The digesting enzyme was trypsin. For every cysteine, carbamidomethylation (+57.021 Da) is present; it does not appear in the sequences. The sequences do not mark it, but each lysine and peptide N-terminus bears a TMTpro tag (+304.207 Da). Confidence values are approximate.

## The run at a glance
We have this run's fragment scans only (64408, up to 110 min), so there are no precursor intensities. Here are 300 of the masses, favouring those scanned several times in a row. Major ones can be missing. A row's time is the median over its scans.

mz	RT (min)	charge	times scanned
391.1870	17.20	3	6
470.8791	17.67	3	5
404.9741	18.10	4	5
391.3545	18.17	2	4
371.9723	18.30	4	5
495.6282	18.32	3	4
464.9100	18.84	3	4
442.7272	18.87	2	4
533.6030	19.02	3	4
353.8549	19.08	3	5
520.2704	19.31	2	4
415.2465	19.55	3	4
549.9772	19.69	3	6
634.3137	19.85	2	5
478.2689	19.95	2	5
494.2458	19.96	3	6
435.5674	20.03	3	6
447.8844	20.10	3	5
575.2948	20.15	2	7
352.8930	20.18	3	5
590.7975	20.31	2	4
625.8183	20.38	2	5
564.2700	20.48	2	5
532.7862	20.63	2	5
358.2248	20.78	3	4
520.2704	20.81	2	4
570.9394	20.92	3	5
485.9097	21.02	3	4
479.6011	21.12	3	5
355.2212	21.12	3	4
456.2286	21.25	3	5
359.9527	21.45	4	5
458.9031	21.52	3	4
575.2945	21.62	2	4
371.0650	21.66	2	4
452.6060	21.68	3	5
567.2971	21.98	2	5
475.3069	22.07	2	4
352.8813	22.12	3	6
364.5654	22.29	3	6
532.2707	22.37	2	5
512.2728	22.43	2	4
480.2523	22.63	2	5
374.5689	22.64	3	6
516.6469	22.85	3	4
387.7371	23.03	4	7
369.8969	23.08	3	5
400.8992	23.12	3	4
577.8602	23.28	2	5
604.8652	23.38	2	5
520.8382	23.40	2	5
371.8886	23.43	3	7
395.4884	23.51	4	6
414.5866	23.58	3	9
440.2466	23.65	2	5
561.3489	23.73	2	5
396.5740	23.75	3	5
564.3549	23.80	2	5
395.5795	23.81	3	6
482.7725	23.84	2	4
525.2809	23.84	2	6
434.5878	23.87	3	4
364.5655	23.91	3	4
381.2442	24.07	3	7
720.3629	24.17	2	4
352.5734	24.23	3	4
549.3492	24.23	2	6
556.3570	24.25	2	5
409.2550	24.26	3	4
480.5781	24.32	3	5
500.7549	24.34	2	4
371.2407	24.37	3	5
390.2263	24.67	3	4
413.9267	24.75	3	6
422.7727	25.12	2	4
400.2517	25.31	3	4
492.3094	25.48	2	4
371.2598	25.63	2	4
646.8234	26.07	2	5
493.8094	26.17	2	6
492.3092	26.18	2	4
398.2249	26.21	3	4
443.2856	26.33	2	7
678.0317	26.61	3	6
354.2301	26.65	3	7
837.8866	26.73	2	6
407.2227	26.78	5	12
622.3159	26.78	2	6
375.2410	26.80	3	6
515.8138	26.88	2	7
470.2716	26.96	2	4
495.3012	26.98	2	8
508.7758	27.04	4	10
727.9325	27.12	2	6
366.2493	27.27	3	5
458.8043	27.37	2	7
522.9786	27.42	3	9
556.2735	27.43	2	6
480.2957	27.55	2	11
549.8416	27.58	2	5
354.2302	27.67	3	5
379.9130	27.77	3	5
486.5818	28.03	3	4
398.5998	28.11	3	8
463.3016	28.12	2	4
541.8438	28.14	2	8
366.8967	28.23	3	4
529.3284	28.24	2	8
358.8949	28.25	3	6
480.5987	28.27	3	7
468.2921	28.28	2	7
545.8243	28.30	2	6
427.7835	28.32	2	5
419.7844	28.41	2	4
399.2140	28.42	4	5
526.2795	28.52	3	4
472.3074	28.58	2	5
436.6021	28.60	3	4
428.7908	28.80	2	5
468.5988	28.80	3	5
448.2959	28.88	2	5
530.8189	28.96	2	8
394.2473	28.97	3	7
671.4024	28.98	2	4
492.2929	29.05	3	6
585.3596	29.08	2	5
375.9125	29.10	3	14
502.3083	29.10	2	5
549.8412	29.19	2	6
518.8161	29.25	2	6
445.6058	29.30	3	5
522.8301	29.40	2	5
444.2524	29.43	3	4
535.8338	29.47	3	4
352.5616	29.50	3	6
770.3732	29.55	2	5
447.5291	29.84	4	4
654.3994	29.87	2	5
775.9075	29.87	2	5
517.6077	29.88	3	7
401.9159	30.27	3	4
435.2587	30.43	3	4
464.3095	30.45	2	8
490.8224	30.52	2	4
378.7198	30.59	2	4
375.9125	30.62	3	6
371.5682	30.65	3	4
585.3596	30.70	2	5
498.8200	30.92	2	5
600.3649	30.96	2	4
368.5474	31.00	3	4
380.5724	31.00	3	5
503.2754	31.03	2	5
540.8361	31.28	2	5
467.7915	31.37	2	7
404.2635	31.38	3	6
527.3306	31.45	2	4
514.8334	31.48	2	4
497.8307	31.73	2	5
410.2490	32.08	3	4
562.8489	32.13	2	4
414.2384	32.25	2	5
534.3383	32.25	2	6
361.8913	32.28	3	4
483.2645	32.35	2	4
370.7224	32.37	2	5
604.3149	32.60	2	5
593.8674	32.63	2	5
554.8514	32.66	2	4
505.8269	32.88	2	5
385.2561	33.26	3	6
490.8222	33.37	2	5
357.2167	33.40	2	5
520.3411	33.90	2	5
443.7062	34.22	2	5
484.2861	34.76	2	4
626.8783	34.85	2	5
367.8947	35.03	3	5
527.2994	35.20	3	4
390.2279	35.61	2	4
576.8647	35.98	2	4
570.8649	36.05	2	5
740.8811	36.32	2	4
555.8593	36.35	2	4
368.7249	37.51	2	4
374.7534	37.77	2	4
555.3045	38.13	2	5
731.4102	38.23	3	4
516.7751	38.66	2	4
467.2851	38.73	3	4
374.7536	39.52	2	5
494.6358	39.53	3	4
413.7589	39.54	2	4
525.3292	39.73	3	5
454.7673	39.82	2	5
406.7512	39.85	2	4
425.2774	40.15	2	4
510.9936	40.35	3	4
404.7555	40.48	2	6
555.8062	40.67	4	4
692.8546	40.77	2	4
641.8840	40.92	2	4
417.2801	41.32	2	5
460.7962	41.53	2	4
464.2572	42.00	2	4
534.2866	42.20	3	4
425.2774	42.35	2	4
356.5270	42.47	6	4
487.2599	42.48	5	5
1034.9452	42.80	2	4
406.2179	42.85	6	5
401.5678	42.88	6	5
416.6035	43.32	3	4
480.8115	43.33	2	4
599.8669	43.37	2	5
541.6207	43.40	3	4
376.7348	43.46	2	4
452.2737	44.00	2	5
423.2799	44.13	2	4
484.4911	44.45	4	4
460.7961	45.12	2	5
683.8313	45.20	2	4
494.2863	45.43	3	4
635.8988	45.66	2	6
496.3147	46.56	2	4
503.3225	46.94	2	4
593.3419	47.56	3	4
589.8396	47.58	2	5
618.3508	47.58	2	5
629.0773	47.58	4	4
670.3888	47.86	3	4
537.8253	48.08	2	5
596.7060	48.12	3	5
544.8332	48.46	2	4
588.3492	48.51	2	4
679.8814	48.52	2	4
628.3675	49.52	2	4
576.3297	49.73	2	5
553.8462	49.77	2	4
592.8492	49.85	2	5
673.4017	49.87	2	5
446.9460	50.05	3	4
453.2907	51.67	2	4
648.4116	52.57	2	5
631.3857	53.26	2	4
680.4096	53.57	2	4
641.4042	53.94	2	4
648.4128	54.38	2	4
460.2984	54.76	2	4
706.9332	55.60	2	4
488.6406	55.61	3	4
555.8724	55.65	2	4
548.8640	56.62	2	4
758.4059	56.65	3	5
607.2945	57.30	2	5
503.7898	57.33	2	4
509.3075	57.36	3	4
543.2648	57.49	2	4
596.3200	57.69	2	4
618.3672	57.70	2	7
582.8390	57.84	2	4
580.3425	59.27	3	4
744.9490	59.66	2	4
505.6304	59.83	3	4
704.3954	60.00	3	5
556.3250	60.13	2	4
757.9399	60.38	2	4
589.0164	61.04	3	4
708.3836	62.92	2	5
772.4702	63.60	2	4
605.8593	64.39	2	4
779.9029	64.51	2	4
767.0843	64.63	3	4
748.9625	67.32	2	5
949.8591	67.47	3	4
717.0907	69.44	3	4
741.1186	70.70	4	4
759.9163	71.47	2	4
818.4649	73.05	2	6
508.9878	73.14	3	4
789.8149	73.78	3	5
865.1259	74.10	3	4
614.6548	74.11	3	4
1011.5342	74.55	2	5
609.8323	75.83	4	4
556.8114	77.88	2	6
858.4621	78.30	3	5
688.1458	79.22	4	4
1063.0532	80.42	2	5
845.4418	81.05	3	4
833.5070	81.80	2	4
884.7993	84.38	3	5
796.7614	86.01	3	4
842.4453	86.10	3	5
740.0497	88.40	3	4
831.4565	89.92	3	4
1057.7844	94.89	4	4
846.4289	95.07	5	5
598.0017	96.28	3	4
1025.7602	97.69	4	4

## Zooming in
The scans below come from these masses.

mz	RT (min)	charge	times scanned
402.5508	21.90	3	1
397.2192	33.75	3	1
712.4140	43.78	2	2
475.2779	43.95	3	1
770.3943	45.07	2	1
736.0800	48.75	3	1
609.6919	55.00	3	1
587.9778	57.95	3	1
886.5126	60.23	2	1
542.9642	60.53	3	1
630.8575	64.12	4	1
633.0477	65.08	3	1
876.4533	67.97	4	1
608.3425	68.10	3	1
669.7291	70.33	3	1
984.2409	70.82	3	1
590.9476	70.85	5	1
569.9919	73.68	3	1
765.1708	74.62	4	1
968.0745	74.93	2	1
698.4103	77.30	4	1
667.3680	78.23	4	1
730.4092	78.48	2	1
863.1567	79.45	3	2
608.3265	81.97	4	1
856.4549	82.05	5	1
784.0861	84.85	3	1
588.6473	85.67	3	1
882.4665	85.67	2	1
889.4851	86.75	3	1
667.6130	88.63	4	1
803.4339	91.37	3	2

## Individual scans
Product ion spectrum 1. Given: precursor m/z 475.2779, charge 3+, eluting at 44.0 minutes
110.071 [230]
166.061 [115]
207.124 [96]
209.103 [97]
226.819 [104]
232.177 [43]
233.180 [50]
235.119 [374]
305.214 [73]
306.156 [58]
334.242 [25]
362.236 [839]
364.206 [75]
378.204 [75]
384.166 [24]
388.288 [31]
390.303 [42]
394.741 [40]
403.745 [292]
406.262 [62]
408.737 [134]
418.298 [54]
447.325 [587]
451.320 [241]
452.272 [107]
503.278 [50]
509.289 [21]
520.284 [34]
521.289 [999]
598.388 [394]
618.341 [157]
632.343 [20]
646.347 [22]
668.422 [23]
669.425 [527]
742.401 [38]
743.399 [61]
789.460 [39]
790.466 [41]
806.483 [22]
Annotation: H immonium (110.071) | int. PH-CO (207.124) | int. HA (209.103) | int. PH (235.119) | whole tag (305.214) | int. PHA (306.156) | b4++ (378.204) | y4++ (403.745) | b1 (406.262) | y1 (451.320) | y5++ (452.272) | b2-H2O (503.278) | b2 (521.289) | y2 (598.388) | b3 (618.341) | y3 (669.425) | y4-NH3 (789.460) | y4 (806.483)
Interpretation: TDPHAFK, probability 99%

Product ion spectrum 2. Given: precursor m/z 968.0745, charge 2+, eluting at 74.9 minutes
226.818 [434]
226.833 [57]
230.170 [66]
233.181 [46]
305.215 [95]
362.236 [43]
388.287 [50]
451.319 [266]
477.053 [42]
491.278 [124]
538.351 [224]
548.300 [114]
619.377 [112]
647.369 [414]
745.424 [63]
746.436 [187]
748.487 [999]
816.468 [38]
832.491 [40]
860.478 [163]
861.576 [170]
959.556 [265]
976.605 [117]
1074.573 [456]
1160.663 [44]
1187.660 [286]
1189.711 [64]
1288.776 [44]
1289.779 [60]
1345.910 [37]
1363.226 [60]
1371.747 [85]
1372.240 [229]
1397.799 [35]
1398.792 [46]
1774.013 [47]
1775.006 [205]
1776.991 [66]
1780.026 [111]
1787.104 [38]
Annotation: whole tag (305.215) | b1 (362.236) | y1 (451.319) | b2 (491.278) | y2 (538.351) | b3 (548.300) | a4 (619.377) | b4 (647.369) | b5 (746.436) | y4 (748.487) | b6 (860.478) | y5 (861.576) | b7 (959.556) | y6 (976.605) | b8 (1074.573) | b9 (1187.660) | y8 (1189.711) | y9 (1288.776) | y9 isotope (1289.779) | b11 (1397.799) | b11 isotope (1398.792)
Interpretation: GEGVVNVDIPLSK, probability 99%

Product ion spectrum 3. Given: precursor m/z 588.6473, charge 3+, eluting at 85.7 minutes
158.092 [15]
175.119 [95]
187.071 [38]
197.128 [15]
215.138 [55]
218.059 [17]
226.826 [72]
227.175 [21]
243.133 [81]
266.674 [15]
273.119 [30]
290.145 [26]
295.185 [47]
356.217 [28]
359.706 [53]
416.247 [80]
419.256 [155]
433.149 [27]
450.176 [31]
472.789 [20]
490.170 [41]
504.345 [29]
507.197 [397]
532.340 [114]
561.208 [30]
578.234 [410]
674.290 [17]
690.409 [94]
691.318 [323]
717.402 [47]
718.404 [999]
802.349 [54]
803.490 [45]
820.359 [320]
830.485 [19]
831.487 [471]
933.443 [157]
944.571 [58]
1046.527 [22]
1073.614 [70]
Annotation: y1-NH3 (158.092) | y1 (175.119) | int. GE (187.071) | int. EI-CO (215.138) | int. GC (218.059) | int. IL (227.175) | int. EI (243.133) | y2-NH3 (273.119) | y2 (290.145) | int. EIL (356.217) | b1 (419.256) | y3-NH3 (433.149) | y3 (450.176) | y4-NH3 (490.170) | a2 (504.345) | y4 (507.197) | b2 (532.340) | y5-NH3 (561.208) | y5 (578.234) | y6-NH3 (674.290) | a4 (690.409) | y6 (691.318) | b4 (718.404) | y7-H2O (802.349) | a5 (803.490) | y7 (820.359) | b5 (831.487) | y8 (933.443) | b6 (944.571) | y9 (1046.527) | b7 (1073.614)
Interpretation: NIGEILELAGCDR, probability 99%

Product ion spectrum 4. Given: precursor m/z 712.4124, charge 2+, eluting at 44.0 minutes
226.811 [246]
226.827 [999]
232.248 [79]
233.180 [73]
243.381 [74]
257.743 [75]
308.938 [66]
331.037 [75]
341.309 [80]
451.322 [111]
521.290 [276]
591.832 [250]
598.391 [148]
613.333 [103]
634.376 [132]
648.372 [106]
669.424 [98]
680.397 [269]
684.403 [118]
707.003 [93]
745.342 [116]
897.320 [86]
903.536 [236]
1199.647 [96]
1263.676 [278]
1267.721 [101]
Same neutral mass as scan 1, in a different charge state and at about the same time. The peaks in common include that scan's b2, y1, y2 and y3.
Annotation: y1 (451.322) | b2 (521.290) | y2 (598.391) | y3 (669.424) | y5 (903.536)
Interpretation: TDPHAFK, probability 95%

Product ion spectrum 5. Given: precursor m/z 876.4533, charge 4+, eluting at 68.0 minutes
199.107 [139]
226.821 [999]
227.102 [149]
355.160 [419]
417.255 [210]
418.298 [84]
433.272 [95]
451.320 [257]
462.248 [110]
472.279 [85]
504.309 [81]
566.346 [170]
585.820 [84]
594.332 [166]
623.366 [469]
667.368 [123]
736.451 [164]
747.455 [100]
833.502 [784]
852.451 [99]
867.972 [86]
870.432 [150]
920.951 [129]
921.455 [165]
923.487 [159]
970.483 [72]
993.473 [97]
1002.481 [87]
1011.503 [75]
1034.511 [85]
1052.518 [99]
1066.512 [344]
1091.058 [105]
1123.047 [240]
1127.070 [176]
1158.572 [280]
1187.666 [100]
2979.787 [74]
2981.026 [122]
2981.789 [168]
Annotation: int. PE-CO (199.107) | int. PE (227.102) | int. PEQ (355.160) | y5++ (417.255) | b1 (433.272) | y1 (451.320) | y6-H2O++ (472.279) | b2 (504.309) | y2 (566.346) | y8-NH3++ (585.820) | y8++ (594.332) | y3 (623.366) | b3 (667.368) | y4 (736.451) | y5 (833.502) | b5 (852.451) | b13++ (870.432) | b14++ (920.951) | b14++ isotope (921.455) | b6 (923.487) | b15-H2O++ (993.473) | b15++ (1002.481) | b16++ (1066.512) | b17++ (1123.047) | b18++ (1158.572) | y8 (1187.666)
Interpretation: QAYGQALAM(+15.99)YHGQTYQIAPEQPLGDK, probability 99%

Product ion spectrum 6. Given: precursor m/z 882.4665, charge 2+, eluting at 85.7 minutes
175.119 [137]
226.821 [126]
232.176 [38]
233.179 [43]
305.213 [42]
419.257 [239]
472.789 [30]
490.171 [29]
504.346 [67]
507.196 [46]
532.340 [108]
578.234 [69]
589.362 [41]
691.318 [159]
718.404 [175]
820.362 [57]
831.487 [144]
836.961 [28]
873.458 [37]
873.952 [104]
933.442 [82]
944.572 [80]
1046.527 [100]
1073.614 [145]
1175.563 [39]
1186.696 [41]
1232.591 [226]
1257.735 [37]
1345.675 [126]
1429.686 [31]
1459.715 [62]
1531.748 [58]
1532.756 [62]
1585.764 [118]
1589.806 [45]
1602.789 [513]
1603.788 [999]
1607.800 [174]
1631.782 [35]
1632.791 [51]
Same neutral mass as scan 3, at another charge and at about the same time. The peaks in common include that scan's b7, y1, y4, y5, y6, y7, y8 and y9.
Annotation: y1 (175.119) | whole tag (305.213) | b1 (419.257) | y4-NH3 (490.171) | a2 (504.346) | y4 (507.196) | b2 (532.340) | y5 (578.234) | b3 (589.362) | y6 (691.318) | b4 (718.404) | y7 (820.362) | b5 (831.487) | precursor-H2O++ (873.458) | precursor-NH3++ (873.952) | y8 (933.442) | b6 (944.572) | y9 (1046.527) | b7 (1073.614) | y10 (1175.563) | b8 (1186.696) | y11 (1232.591) | b9 (1257.735) | y12 (1345.675) | b12 (1589.806)
Interpretation: NIGEILELAGCDR, probability 99%

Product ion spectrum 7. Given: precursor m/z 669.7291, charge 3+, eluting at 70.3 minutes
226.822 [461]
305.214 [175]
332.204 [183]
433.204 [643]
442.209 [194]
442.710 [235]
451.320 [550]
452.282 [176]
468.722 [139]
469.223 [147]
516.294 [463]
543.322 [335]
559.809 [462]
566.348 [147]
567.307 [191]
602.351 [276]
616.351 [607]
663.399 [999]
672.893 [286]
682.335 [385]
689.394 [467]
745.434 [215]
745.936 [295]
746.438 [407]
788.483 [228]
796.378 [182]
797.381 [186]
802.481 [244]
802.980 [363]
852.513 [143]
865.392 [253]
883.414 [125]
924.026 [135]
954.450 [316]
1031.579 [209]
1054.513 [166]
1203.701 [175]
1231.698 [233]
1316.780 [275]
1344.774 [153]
Annotation: whole tag (305.214) | y3++ (332.204) | y1 (451.320) | b6++ (516.294) | b7++ (559.809) | y2 (566.348) | b8++ (616.351) | y3 (663.399) | b9++ (672.893) | b6 (1031.579) | a8 (1203.701) | b8 (1231.698) | a9 (1316.780) | b9 (1344.774)
Interpretation: VRENLDSLIPDK, probability 99%

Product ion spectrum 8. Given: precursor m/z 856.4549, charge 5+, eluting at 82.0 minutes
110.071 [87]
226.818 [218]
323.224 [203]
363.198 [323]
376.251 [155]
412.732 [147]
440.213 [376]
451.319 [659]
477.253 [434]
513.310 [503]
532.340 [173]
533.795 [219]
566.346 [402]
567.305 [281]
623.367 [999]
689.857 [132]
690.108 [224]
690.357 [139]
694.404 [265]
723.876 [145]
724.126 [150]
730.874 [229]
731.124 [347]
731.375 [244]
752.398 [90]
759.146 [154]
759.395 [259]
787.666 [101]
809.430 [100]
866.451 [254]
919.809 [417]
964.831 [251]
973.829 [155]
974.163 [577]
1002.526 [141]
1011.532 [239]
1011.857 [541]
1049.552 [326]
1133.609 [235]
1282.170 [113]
Annotation: no ion series assigned
Interpretation: no reliable match

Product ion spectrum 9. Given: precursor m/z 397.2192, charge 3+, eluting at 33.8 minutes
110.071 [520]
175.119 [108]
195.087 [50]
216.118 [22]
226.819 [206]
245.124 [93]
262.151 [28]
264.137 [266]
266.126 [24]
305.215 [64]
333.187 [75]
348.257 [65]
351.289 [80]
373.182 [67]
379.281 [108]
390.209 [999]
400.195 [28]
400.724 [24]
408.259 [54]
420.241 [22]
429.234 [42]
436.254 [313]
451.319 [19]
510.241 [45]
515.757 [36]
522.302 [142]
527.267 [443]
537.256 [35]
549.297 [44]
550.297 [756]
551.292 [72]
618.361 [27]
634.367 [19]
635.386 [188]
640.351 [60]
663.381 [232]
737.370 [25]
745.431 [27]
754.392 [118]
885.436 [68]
Annotation: H immonium (110.071) | y1 (175.119) | int. HG (195.087) | y2-NH3 (245.124) | y2 (262.151) | y5++ (264.137) | int. HGA (266.126) | whole tag (305.215) | y3 (333.187) | y4-NH3 (373.182) | y4 (390.209) | b4++ (400.724) | a1 (408.259) | b5++ (429.234) | b1 (436.254) | y5-NH3 (510.241) | a2 (522.302) | y5 (527.267) | b2 (550.297) | a3 (635.386) | y6 (640.351) | b3 (663.381) | y7-NH3 (737.370) | y7 (754.392)
Interpretation: MNLHGASR, probability 99%

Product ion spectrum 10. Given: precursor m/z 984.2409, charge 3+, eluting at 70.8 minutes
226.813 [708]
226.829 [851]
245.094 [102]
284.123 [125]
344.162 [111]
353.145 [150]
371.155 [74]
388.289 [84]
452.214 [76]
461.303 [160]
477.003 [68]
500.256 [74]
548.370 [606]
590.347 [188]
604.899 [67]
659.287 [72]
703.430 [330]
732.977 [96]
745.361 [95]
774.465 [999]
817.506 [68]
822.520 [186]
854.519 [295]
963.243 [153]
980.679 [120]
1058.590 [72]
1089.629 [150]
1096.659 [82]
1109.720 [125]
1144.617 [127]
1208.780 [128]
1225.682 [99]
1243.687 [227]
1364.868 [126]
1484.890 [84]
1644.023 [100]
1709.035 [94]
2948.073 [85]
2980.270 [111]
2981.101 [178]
Annotation: int. PM(+15.99) (245.094) | int. PGE (284.123) | int. VPM(+15.99) (344.162) | int. PGES (371.155) | b2 (461.303) | int. PM(+15.99)VGV (500.256) | y2 (548.370) | b3 (590.347) | y5++ (604.899) | b4 (703.430) | b5 (774.465) | y10-CH4SO++ (822.520) | y10++ (854.519) | y3 (980.679) | y4 (1109.720) | b9 (1144.617) | y5 (1208.780) | b10-H2O (1225.682) | b10 (1243.687) | y7 (1364.868) | y10-CH4SO (1644.023)
Interpretation: GVELAPGESVPM(+15.99)VGVVEKPK, probability 99%

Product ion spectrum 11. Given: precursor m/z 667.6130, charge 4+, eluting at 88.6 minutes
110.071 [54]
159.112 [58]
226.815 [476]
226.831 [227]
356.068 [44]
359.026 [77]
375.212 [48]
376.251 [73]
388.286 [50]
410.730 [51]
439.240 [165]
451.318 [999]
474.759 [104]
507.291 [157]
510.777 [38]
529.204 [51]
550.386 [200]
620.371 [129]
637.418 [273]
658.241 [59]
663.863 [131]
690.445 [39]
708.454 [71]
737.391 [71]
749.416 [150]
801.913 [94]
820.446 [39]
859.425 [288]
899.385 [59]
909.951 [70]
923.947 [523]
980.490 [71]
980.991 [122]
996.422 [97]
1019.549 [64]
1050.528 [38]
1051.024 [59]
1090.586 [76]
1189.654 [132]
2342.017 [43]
Annotation: H immonium (110.071) | b1 (376.251) | y1 (451.318) | b2 (507.291) | int. HFED (529.204) | y2 (550.386) | b3 (620.371) | y3 (637.418) | b11++ (663.863) | y4-H2O (690.445) | y4 (708.454) | b12++ (737.391) | b4 (749.416) | b13++ (801.913) | b5 (820.446) | b14++ (859.425) | b15++ (923.947) | b16++ (980.490) | b16++ isotope (980.991) | b8 (1019.549) | b18-H2O++ (1050.528) | b18-H2O++ isotope (1051.024) | b9 (1090.586) | b10 (1189.654)
Interpretation: AMIEAGAAAVHFEDQ(+0.98)LASVK, probability 99%

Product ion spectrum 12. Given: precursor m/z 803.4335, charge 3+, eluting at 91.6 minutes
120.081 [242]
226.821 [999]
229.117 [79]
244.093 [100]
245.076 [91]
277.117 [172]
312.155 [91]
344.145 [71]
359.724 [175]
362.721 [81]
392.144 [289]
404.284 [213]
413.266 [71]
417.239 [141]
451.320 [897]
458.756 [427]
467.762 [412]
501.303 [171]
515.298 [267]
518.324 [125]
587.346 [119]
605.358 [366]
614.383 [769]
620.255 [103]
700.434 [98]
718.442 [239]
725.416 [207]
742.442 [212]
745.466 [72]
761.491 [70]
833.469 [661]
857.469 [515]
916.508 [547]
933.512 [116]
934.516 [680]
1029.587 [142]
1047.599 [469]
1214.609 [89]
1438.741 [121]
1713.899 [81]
Annotation: F immonium (120.081) | int. LD (229.117) | int. DQ (244.093) | int. ED (245.076) | int. FE (277.117) | int. DID (344.145) | int. FED (392.144) | b1 (404.284) | y1 (451.320) | b2-NH3 (501.303) | b2 (518.324) | b3-H2O (587.346) | b3 (605.358) | y2 (614.383) | b4-H2O (700.434) | b4 (718.442) | y3-NH3 (725.416) | y3 (742.442) | b5 (833.469) | y4 (857.469) | b6-H2O (916.508) | b6 (934.516) | b7-H2O (1029.587) | b7 (1047.599) | b10 (1438.741)
Interpretation: VNSLDTLFEDIDQYK, probability 99%

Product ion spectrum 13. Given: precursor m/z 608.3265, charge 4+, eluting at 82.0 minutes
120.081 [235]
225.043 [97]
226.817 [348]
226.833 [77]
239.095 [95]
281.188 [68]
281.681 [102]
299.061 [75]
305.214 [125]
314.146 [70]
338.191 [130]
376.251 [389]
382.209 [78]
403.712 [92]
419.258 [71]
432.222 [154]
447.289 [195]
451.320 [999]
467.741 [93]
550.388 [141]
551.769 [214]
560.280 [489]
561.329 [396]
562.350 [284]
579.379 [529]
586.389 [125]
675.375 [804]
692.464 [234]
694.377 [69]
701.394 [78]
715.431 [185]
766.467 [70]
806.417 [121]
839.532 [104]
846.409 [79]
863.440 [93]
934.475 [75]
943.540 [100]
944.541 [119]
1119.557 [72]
Annotation: F immonium (120.081) | y2-NH3++ (281.681) | whole tag (305.214) | int. GANA (314.146) | b1 (376.251) | b2 (447.289) | y1 (451.320) | b3 (561.329) | y2-NH3 (562.350) | y2 (579.379) | b4 (675.375) | y3 (692.464) | b5 (806.417) | y4 (839.532) | b6-NH3 (846.409) | b6 (863.440) | b7 (934.475) | b9 (1119.557)
Interpretation: AANNMGANALTEEFLQK, probability 50% / AANNMGANAITEEFLQK, probability 50%
Mass alone cannot separate the I and L versions.
Further peaks fit a co-eluting peptide: APLELDLSEVK, 3+, precursor 608.03. Ions: y2 (550.388) | b3 (586.389) | b4 (715.431) | y4 (766.467) | b6 (943.540)

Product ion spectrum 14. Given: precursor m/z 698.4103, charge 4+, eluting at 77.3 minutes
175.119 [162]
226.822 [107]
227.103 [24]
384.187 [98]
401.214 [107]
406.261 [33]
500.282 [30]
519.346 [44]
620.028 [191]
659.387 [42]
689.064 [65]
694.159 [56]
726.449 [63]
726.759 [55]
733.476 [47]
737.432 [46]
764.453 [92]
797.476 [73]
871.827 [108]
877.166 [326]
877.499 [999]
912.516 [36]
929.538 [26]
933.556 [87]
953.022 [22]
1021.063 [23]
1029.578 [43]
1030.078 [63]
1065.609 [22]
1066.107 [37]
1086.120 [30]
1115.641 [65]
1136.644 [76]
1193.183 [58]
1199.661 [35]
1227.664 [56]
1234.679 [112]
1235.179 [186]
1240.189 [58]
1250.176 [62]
Annotation: y1 (175.119) | int. PE (227.103) | y3-NH3 (384.187) | y3 (401.214) | b1 (406.261) | y4 (500.282) | b2 (519.346) | y13+++ (620.028) | b9++ (659.387) | b13+++ (689.064) | precursor-NH3++++ (694.159) | y6 (726.449) | b14+++ (726.759) | b4 (733.476) | y10++ (737.432) | b15+++ (764.453) | b16+++ (797.476) | y8 (912.516) | y13++ (929.538) | b6 (933.556) | y15-NH3++ (1021.063) | y15++ (1029.578) | y15++ isotope (1030.078) | y16++ (1086.120) | y17++ (1136.644) | y18++ (1193.183)
Interpretation: TITIAELRDEKGELLVPER, probability 99%

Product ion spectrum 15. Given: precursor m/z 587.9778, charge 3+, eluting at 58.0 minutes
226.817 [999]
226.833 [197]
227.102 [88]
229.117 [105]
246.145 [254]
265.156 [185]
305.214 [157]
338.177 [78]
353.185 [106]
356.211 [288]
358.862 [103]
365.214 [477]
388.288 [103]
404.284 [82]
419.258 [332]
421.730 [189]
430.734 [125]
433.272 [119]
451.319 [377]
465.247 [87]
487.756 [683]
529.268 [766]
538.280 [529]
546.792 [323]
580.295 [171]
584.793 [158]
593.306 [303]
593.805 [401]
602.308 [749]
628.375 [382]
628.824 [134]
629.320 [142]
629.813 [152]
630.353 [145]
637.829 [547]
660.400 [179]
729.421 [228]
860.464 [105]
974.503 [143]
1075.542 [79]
Annotation: y2-NH3 (229.117) | y2 (246.145) | b2++ (265.156) | whole tag (305.214) | b4-H2O++ (356.211) | b4++ (365.214) | b5-H2O++ (421.730) | b5++ (430.734) | b6++ (487.756) | b7-H2O++ (529.268) | b7++ (538.280) | b8-H2O++ (593.306) | b8-H2O++ isotope (593.805) | b8++ (602.308) | b3 (628.375) | b9-H2O++ (628.824) | b9-NH3++ (629.320) | b9++ (637.829) | b4 (729.421) | b5 (860.464) | b6 (974.503) | b7 (1075.542)
Interpretation: SHVTMNTQALQLN as its M+1 isotope, probability 45% / SHVTMNTQALQ(+0.98)LN, probability 25% / SHVTMNTQALQLN(+0.98), probability 20%
The 1 Da shift has two readings: isotope or deamidation.

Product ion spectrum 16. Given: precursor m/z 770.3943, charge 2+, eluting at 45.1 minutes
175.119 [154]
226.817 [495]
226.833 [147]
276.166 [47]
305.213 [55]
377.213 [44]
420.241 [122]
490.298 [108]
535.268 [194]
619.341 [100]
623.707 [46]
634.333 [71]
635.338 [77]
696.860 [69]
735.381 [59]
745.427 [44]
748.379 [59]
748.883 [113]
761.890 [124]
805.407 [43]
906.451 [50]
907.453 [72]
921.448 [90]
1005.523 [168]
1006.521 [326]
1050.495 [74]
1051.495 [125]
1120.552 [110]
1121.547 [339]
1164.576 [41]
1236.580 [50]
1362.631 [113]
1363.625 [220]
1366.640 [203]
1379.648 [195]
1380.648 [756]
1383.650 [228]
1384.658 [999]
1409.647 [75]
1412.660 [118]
Annotation: y1 (175.119) | y2 (276.166) | whole tag (305.213) | y3 (377.213) | b1 (420.241) | y4 (490.298) | b2 (535.268) | y5 (619.341) | b3 (634.333) | b4 (735.381) | y6 (748.379) | precursor-NH3++ (761.890) | y7 (805.407) | y8 (906.451) | b6 (921.448) | y9 (1005.523) | b7 (1050.495) | y10 (1120.552)
Interpretation: DDVTGEELTTR, probability 99%

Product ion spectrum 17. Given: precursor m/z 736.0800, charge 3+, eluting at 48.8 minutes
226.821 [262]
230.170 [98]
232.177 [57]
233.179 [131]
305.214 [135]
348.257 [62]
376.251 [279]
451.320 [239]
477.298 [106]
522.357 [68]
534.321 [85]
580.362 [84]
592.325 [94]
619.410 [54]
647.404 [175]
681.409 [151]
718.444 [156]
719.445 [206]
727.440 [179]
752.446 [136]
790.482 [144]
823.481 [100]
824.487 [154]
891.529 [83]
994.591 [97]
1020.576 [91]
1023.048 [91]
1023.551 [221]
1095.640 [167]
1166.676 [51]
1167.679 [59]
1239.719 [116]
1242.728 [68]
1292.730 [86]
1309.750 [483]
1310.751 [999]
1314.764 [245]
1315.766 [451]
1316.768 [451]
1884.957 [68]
Annotation: whole tag (305.214) | y1 (451.320) | b2 (477.298) | y2 (522.357) | b3 (592.325)
Interpretation: TADGKWTSNDAK, probability 90%
Further peaks fit a co-eluting peptide: ATGLAATEK, 2+, precursor 735.44. Ions: b3 (534.321) | y2 (580.362) | b4 (647.404) | y3 (681.409) | b5 (718.444) | y4 (752.446) | y5 (823.481)

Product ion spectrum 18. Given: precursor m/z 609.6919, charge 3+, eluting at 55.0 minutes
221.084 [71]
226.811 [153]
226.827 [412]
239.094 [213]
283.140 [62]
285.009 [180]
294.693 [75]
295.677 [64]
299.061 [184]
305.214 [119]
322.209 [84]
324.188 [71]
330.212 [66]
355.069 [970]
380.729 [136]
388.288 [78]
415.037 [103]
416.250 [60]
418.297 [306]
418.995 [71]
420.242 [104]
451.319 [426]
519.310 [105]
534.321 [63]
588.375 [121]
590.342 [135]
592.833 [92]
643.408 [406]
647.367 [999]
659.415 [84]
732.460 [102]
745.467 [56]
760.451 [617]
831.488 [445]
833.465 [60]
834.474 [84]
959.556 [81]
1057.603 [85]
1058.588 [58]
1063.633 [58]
Annotation: y2++ (294.693) | whole tag (305.214) | y3++ (330.212) | b1 (418.297) | y1 (451.319) | y2 (588.375) | y8++ (592.833) | b3 (643.408) | y3 (659.415)
Interpretation: LPQPVAEQ(+0.98)AHK, probability 95%

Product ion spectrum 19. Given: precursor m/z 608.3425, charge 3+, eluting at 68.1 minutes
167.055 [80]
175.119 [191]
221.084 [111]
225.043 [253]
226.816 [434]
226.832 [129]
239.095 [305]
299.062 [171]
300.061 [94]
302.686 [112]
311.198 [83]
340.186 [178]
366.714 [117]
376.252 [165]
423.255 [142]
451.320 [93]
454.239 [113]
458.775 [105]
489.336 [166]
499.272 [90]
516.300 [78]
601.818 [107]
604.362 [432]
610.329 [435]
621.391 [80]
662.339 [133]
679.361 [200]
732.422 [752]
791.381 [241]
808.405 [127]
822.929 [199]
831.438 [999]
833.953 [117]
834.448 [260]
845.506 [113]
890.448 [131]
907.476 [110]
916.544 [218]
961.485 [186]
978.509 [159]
Annotation: y1 (175.119) | y6++ (340.186) | b1 (376.252) | y8++ (454.239) | b2 (489.336) | y5-NH3 (499.272) | y5 (516.300) | y11-NH3++ (601.818) | b3 (604.362) | y11++ (610.329) | y6-NH3 (662.339) | y6 (679.361) | b4 (732.422) | y7-NH3 (791.381) | y7 (808.405) | b5 (845.506) | y8-NH3 (890.448) | y8 (907.476) | b6 (916.544) | y9-NH3 (961.485) | y9 (978.509)
Interpretation: ALDQLAVEYAGGRR, probability 99%

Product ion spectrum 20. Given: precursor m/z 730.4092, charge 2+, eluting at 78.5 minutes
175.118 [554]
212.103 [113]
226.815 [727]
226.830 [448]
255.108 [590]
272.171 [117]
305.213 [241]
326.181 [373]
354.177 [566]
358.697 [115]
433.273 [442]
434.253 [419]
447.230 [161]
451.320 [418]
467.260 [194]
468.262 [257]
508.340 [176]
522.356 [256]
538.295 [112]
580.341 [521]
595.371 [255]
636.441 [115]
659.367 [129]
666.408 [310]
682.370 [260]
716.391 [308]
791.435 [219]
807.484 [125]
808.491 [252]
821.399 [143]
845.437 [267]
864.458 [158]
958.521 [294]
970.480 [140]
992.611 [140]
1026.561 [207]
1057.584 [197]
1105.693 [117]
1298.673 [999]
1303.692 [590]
Annotation: y1 (175.118) | whole tag (305.213) | b1 (434.253) | b3 (682.370) | b4 (845.437) | b5 (958.521) | y8 (1026.561) | b6 (1057.584)
Interpretation: ETFYLVIDR, probability 99%

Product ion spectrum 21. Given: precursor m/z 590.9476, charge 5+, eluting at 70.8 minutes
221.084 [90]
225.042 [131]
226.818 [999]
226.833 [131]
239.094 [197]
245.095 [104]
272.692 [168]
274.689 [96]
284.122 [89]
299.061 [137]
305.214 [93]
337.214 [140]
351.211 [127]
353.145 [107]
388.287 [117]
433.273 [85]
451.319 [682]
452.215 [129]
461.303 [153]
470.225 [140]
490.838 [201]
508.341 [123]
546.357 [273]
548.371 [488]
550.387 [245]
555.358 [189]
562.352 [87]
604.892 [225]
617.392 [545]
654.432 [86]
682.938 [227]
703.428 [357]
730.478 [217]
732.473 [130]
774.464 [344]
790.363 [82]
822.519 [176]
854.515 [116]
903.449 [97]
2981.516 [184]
Same neutral mass as scan 10, at another charge and at about the same time. The peaks in common include scan 10's b2, b4, b5, y2, y5++ and y10++.
Annotation: int. PM(+15.99) (245.095) | y2++ (274.689) | int. PGE (284.122) | whole tag (305.214) | y1 (451.319) | b2 (461.303) | int. PGESV (470.225) | y3++ (490.838) | y4-H2O++ (546.357) | y2 (548.371) | y4++ (555.358) | a3 (562.352) | y5++ (604.892) | y6++ (654.432) | y7++ (682.938) | b4 (703.428) | y8++ (732.473) | b5 (774.464) | y10-CH4SO++ (822.519) | y10++ (854.515)
Interpretation: GVELAPGESVPM(+15.99)VGVVEKPK, probability 99%

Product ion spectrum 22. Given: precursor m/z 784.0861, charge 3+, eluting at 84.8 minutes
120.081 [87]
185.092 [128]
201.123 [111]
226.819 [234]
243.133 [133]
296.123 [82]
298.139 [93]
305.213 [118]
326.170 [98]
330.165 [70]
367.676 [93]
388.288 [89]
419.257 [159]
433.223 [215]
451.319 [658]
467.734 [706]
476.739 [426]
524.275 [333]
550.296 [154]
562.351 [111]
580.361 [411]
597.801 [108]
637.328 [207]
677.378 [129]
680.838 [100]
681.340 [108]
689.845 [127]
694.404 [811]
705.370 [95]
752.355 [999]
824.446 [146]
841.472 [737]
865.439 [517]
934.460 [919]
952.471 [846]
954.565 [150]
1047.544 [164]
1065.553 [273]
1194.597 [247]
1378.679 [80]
Annotation: F immonium (120.081) | int. LS (201.123) | int. LE (243.133) | whole tag (305.213) | int. SLE (330.165) | b1 (419.257) | y1 (451.319) | b2 (550.296) | y2-H2O (562.351) | y2 (580.361) | b3 (637.328) | y3-NH3 (677.378) | y3 (694.404) | b4 (752.355) | y4-NH3 (824.446) | y4 (841.472) | b5 (865.439) | b6-H2O (934.460) | b6 (952.471) | b7-H2O (1047.544) | b7 (1065.553) | b8 (1194.597) | b10-H2O (1378.679)
Interpretation: NMSDLSLETTLFNEK, probability 99%

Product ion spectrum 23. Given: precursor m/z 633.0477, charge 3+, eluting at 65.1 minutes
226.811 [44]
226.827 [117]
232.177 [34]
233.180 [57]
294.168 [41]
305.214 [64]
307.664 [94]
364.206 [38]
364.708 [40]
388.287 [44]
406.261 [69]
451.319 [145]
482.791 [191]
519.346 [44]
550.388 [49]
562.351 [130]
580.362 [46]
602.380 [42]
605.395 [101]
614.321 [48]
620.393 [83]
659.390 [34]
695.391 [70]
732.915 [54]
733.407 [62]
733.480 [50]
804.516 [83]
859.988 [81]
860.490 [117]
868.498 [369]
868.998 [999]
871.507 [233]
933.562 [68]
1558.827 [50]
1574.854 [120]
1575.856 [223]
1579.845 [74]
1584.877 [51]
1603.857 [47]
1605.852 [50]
Relative to scan 14, this peptide measures about 893.49 Da lighter. Recurring here: scan 14's b1, b2, b4, b6 and b9++. Shifted by that mass, divided by the ion's charge: that scan's y13++ to 482.791 (y5++ here).
Annotation: whole tag (305.214) | b1 (406.261) | y1 (451.319) | y5++ (482.791) | b2 (519.346) | y2-H2O (562.351) | y2 (580.362) | b3-H2O (602.380) | b3 (620.393) | b9++ (659.390) | y3 (695.391) | b4 (733.480) | b5 (804.516) | b6 (933.562)
Interpretation: TITIAELRDEK, probability 99%

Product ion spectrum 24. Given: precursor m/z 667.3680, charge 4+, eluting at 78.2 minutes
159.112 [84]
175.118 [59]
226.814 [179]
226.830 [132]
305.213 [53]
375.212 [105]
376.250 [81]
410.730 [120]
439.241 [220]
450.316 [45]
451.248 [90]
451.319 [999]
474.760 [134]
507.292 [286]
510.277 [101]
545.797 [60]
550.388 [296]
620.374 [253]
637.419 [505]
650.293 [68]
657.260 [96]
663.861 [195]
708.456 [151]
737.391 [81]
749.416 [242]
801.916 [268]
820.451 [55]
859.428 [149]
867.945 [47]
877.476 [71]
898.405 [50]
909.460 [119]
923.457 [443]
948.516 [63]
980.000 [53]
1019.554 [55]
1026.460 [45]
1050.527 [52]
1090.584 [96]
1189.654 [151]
Against scan 11, this peptide measures about 0.98 Da lighter. Recurring here: scan 11's b11++, b12++, b13++, b14++, y1, y2, y3 and y4. Shifted by that mass, divided by the ion's charge: that scan's b15++ to 923.457, b16++ to 980.000.
Annotation: whole tag (305.213) | b1 (376.250) | y1 (451.319) | b2 (507.292) | y2 (550.388) | b3 (620.374) | y3 (637.419) | b11++ (663.861) | y4 (708.456) | b12++ (737.391) | b4 (749.416) | b13++ (801.916) | b5 (820.451) | b14++ (859.428) | b6 (877.476) | b15++ (923.457) | b7 (948.516) | b16++ (980.000) | b8 (1019.554) | b18-NH3++ (1050.527) | b9 (1090.584) | b10 (1189.654)
Interpretation: AMIEAGAAAVHFEDQLASVK, probability 99%

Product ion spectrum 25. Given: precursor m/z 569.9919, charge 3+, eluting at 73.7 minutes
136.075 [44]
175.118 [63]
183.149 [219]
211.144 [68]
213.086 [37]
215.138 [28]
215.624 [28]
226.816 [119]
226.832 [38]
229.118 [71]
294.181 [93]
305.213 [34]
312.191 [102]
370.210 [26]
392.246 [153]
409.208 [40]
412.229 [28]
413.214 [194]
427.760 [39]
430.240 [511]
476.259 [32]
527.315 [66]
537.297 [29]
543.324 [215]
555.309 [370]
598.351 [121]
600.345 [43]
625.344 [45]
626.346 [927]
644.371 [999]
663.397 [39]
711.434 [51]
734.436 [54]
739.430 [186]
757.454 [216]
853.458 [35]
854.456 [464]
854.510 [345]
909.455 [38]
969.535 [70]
Annotation: Y immonium (136.075) | y1 (175.118) | int. PI-CO (183.149) | int. PI (211.144) | int. DP (213.086) | int. IT (215.138) | y4++ (215.624) | int. ID (229.118) | int. PIT-H2O (294.181) | whole tag (305.213) | int. PIT (312.191) | b1 (392.246) | y4-H2O (412.229) | y4-NH3 (413.214) | y8++ (427.760) | y4 (430.240) | a2 (527.315) | b2-H2O (537.297) | y5 (543.324) | b2 (555.309) | a3 (598.351) | b3 (626.346) | y6 (644.371) | a4 (711.434) | b4 (739.430) | y7 (757.454) | b5 (854.456) | y8 (854.510) | y9 (969.535)
Interpretation: SYAIDPITLPSAR, probability 99%

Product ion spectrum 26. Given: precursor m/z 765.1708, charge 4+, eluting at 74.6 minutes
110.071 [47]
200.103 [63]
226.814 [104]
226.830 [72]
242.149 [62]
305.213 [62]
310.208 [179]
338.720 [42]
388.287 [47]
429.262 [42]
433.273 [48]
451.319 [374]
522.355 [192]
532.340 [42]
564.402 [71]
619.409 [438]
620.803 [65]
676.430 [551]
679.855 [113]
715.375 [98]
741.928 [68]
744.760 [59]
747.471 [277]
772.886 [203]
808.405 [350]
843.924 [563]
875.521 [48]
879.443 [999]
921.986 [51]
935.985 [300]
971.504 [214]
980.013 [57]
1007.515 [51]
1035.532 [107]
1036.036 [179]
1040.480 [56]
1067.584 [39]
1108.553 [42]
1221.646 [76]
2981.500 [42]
Annotation: H immonium (110.071) | int. AQ (200.103) | int. QL (242.149) | whole tag (305.213) | y3++ (310.208) | y4++ (338.720) | b1 (433.273) | y1 (451.319) | y2 (522.355) | y3 (619.409) | y4 (676.430) | b10++ (679.855) | b11++ (715.375) | y5 (747.471) | b12++ (772.886) | b13++ (808.405) | b14++ (843.924) | y6 (875.521) | b15++ (879.443) | b16++ (935.985) | b17++ (971.504) | b7 (1007.515) | b18++ (1035.532) | b18++ isotope (1036.036) | b8 (1108.553) | b9 (1221.646)
Interpretation: QMAESGVTLHADAAALAQLQAGPAK, probability 99%

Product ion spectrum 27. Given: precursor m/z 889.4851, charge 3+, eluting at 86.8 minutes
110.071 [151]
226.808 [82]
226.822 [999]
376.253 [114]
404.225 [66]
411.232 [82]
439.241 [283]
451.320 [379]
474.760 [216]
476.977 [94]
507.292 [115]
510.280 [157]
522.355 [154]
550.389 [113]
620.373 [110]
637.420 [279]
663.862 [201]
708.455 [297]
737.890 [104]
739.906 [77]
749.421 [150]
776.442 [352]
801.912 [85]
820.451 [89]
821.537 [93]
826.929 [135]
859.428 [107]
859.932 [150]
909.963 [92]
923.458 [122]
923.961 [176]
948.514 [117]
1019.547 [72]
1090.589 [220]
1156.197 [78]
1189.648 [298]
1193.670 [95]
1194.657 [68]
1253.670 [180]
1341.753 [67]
The same neutral mass as scan 24, at another charge, but 9 min later. The peaks in common include that scan's b11++, b13++, b14++, b15++, y1, y2, y3 and y4.
Annotation: H immonium (110.071) | b1 (376.253) | y1 (451.320) | b2 (507.292) | y2 (550.389) | b3 (620.373) | y3 (637.420) | b11++ (663.862) | y4 (708.455) | b4 (749.421) | b13++ (801.912) | b5 (820.451) | y5 (821.537) | b14++ (859.428) | b14++ isotope (859.932) | b15++ (923.458) | b15++ isotope (923.961) | b7 (948.514) | b8 (1019.547) | b9 (1090.589) | b10 (1189.648) | y8 (1193.670)
Interpretation: AMIEAGAAAVHFEDQLASVK, probability 99%

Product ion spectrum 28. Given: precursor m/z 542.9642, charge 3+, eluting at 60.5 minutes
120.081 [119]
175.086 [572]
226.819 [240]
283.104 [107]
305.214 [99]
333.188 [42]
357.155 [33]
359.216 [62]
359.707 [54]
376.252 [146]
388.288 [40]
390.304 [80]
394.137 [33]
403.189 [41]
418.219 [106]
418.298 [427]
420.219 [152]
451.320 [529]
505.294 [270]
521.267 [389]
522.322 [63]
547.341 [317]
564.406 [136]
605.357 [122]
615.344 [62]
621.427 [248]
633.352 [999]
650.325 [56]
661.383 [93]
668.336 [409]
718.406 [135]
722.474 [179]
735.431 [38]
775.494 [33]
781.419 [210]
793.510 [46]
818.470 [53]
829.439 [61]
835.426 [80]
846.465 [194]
Annotation: F immonium (120.081) | whole tag (305.214) | y3 (333.188) | a1 (390.304) | y4-NH3 (403.189) | b1 (418.298) | y4 (420.219) | y5 (521.267) | b2 (547.341) | y6-H2O (650.325) | b3 (661.383) | y6 (668.336) | b4 (718.406) | y7 (781.419) | a5 (818.470) | b5-NH3 (829.439) | b5 (846.465)
Interpretation: IENGQLFTSGTR, probability 99%

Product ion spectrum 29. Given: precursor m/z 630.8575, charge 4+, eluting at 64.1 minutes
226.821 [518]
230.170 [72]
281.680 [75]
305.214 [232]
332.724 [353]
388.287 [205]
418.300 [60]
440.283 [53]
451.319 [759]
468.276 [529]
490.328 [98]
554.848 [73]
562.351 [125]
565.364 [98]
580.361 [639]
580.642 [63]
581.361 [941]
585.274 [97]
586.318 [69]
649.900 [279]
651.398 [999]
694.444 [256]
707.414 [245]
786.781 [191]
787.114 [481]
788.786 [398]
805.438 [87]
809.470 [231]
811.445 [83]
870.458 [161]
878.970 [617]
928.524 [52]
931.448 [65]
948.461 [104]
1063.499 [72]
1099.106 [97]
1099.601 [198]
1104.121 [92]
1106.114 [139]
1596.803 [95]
Annotation: y2-H2O++ (281.680) | whole tag (305.214) | a1 (440.283) | y1 (451.319) | b1 (468.276) | int. GK (490.328) | y2-H2O (562.351) | y2 (580.361) | b2 (581.361) | b6++ (649.900) | y3 (651.398) | b3 (694.444) | b7++ (707.414) | b4 (809.470) | b10-NH3++ (870.458) | b10++ (878.970)
Interpretation: YILDGKDNNDIAEK, probability 99%

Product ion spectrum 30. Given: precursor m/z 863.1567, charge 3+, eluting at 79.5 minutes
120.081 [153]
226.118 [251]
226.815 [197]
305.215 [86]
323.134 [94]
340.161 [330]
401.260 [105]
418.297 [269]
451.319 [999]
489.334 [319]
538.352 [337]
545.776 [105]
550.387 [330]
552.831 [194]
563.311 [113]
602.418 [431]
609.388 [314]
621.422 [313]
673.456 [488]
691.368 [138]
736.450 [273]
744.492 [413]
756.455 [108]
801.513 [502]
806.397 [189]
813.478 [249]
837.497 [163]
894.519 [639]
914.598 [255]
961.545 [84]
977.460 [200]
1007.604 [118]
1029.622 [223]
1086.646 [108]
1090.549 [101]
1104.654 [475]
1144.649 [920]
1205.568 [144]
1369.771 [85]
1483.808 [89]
Annotation: int. PQ (226.118) | whole tag (305.215) | int. PQN (340.161) | b1 (418.297) | y1 (451.319) | b2 (489.334) | y2 (550.387) | y8++ (552.831) | b3 (602.418) | y3 (621.422) | b4 (673.456) | y4 (736.450) | b5 (744.492) | b6 (801.513) | y5 (837.497) | y6 (894.519) | b7 (914.598) | y7 (1007.604) | b8 (1029.622) | y8-H2O (1086.646) | y8 (1104.654) | b9 (1144.649) | b11 (1369.771) | b12 (1483.808)
Interpretation: IAIAAGIDDPQNPIGTDAVK, probability 99%

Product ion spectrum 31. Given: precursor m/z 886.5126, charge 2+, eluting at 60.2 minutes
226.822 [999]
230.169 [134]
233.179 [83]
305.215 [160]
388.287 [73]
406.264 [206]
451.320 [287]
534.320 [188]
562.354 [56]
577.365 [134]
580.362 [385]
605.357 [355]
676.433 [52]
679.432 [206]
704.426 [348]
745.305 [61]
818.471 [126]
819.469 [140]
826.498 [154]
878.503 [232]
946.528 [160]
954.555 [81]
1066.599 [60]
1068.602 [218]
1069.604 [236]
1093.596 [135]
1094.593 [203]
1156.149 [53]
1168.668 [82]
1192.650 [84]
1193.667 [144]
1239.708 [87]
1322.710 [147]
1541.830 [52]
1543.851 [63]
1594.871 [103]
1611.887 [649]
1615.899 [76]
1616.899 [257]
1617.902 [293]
Annotation: whole tag (305.215) | b1 (406.264) | y1 (451.320) | b2 (534.320) | y2-H2O (562.354) | a3 (577.365) | y2 (580.362) | b3 (605.357) | a4 (676.433) | y3 (679.432) | b4 (704.426) | b5 (818.471) | y4 (826.498) | b6 (946.528) | y5 (954.555) | y6 (1068.602) | y6 isotope (1069.604) | b7 (1093.596)
Interpretation: TQAVNQFVEK, probability 99%

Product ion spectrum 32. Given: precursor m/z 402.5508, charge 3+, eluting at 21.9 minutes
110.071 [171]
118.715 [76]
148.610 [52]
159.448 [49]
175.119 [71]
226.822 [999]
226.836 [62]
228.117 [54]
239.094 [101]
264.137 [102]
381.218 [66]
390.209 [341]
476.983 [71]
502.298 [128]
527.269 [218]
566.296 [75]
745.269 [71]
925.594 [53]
Compared with scan 9, the neutral mass is about 15.99 Da heavier. Recurring here: that scan's y1, y4, y5 and y5++. Moved by the same mass: scan 9's b2 to 566.296.
Annotation: H immonium (110.071) | y1 (175.119) | y5++ (264.137) | precursor-CH4SO+++ (381.218) | y4 (390.209) | b2-CH4SO (502.298) | y5 (527.269) | b2 (566.296)
Interpretation: M(+15.99)NLHGASR, probability 98%

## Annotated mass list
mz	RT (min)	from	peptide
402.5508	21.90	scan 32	M(+15.99)NLHGASR
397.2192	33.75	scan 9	MNLHGASR
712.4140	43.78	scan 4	TDPHAFK
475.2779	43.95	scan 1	TDPHAFK
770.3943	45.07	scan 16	DDVTGEELTTR
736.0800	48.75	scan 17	TADGKWTSNDAK
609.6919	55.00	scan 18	LPQPVAEQ(+0.98)AHK
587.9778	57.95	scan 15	SHVTMNTQALQLN as its M+1 isotope (uncertain)
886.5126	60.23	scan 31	TQAVNQFVEK
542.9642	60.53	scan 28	IENGQLFTSGTR
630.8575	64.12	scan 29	YILDGKDNNDIAEK
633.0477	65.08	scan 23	TITIAELRDEK
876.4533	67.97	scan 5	QAYGQALAM(+15.99)YHGQTYQIAPEQPLGDK
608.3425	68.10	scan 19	ALDQLAVEYAGGRR
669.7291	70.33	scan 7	VRENLDSLIPDK
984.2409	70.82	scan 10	GVELAPGESVPM(+15.99)VGVVEKPK
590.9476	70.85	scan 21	GVELAPGESVPM(+15.99)VGVVEKPK
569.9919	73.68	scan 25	SYAIDPITLPSAR
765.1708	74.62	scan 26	QMAESGVTLHADAAALAQLQAGPAK
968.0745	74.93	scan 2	GEGVVNVDIPLSK
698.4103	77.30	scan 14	TITIAELRDEKGELLVPER
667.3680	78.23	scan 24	AMIEAGAAAVHFEDQLASVK
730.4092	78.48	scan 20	ETFYLVIDR
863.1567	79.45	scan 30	IAIAAGIDDPQNPIGTDAVK
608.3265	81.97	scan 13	AANNMGANALTEEFLQK (I or L uncertain)
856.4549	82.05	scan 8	not assigned
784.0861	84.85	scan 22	NMSDLSLETTLFNEK
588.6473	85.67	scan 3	NIGEILELAGCDR
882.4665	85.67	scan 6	NIGEILELAGCDR
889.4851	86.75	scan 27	AMIEAGAAAVHFEDQLASVK
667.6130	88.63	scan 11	AMIEAGAAAVHFEDQ(+0.98)LASVK
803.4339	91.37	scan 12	VNSLDTLFEDIDQYK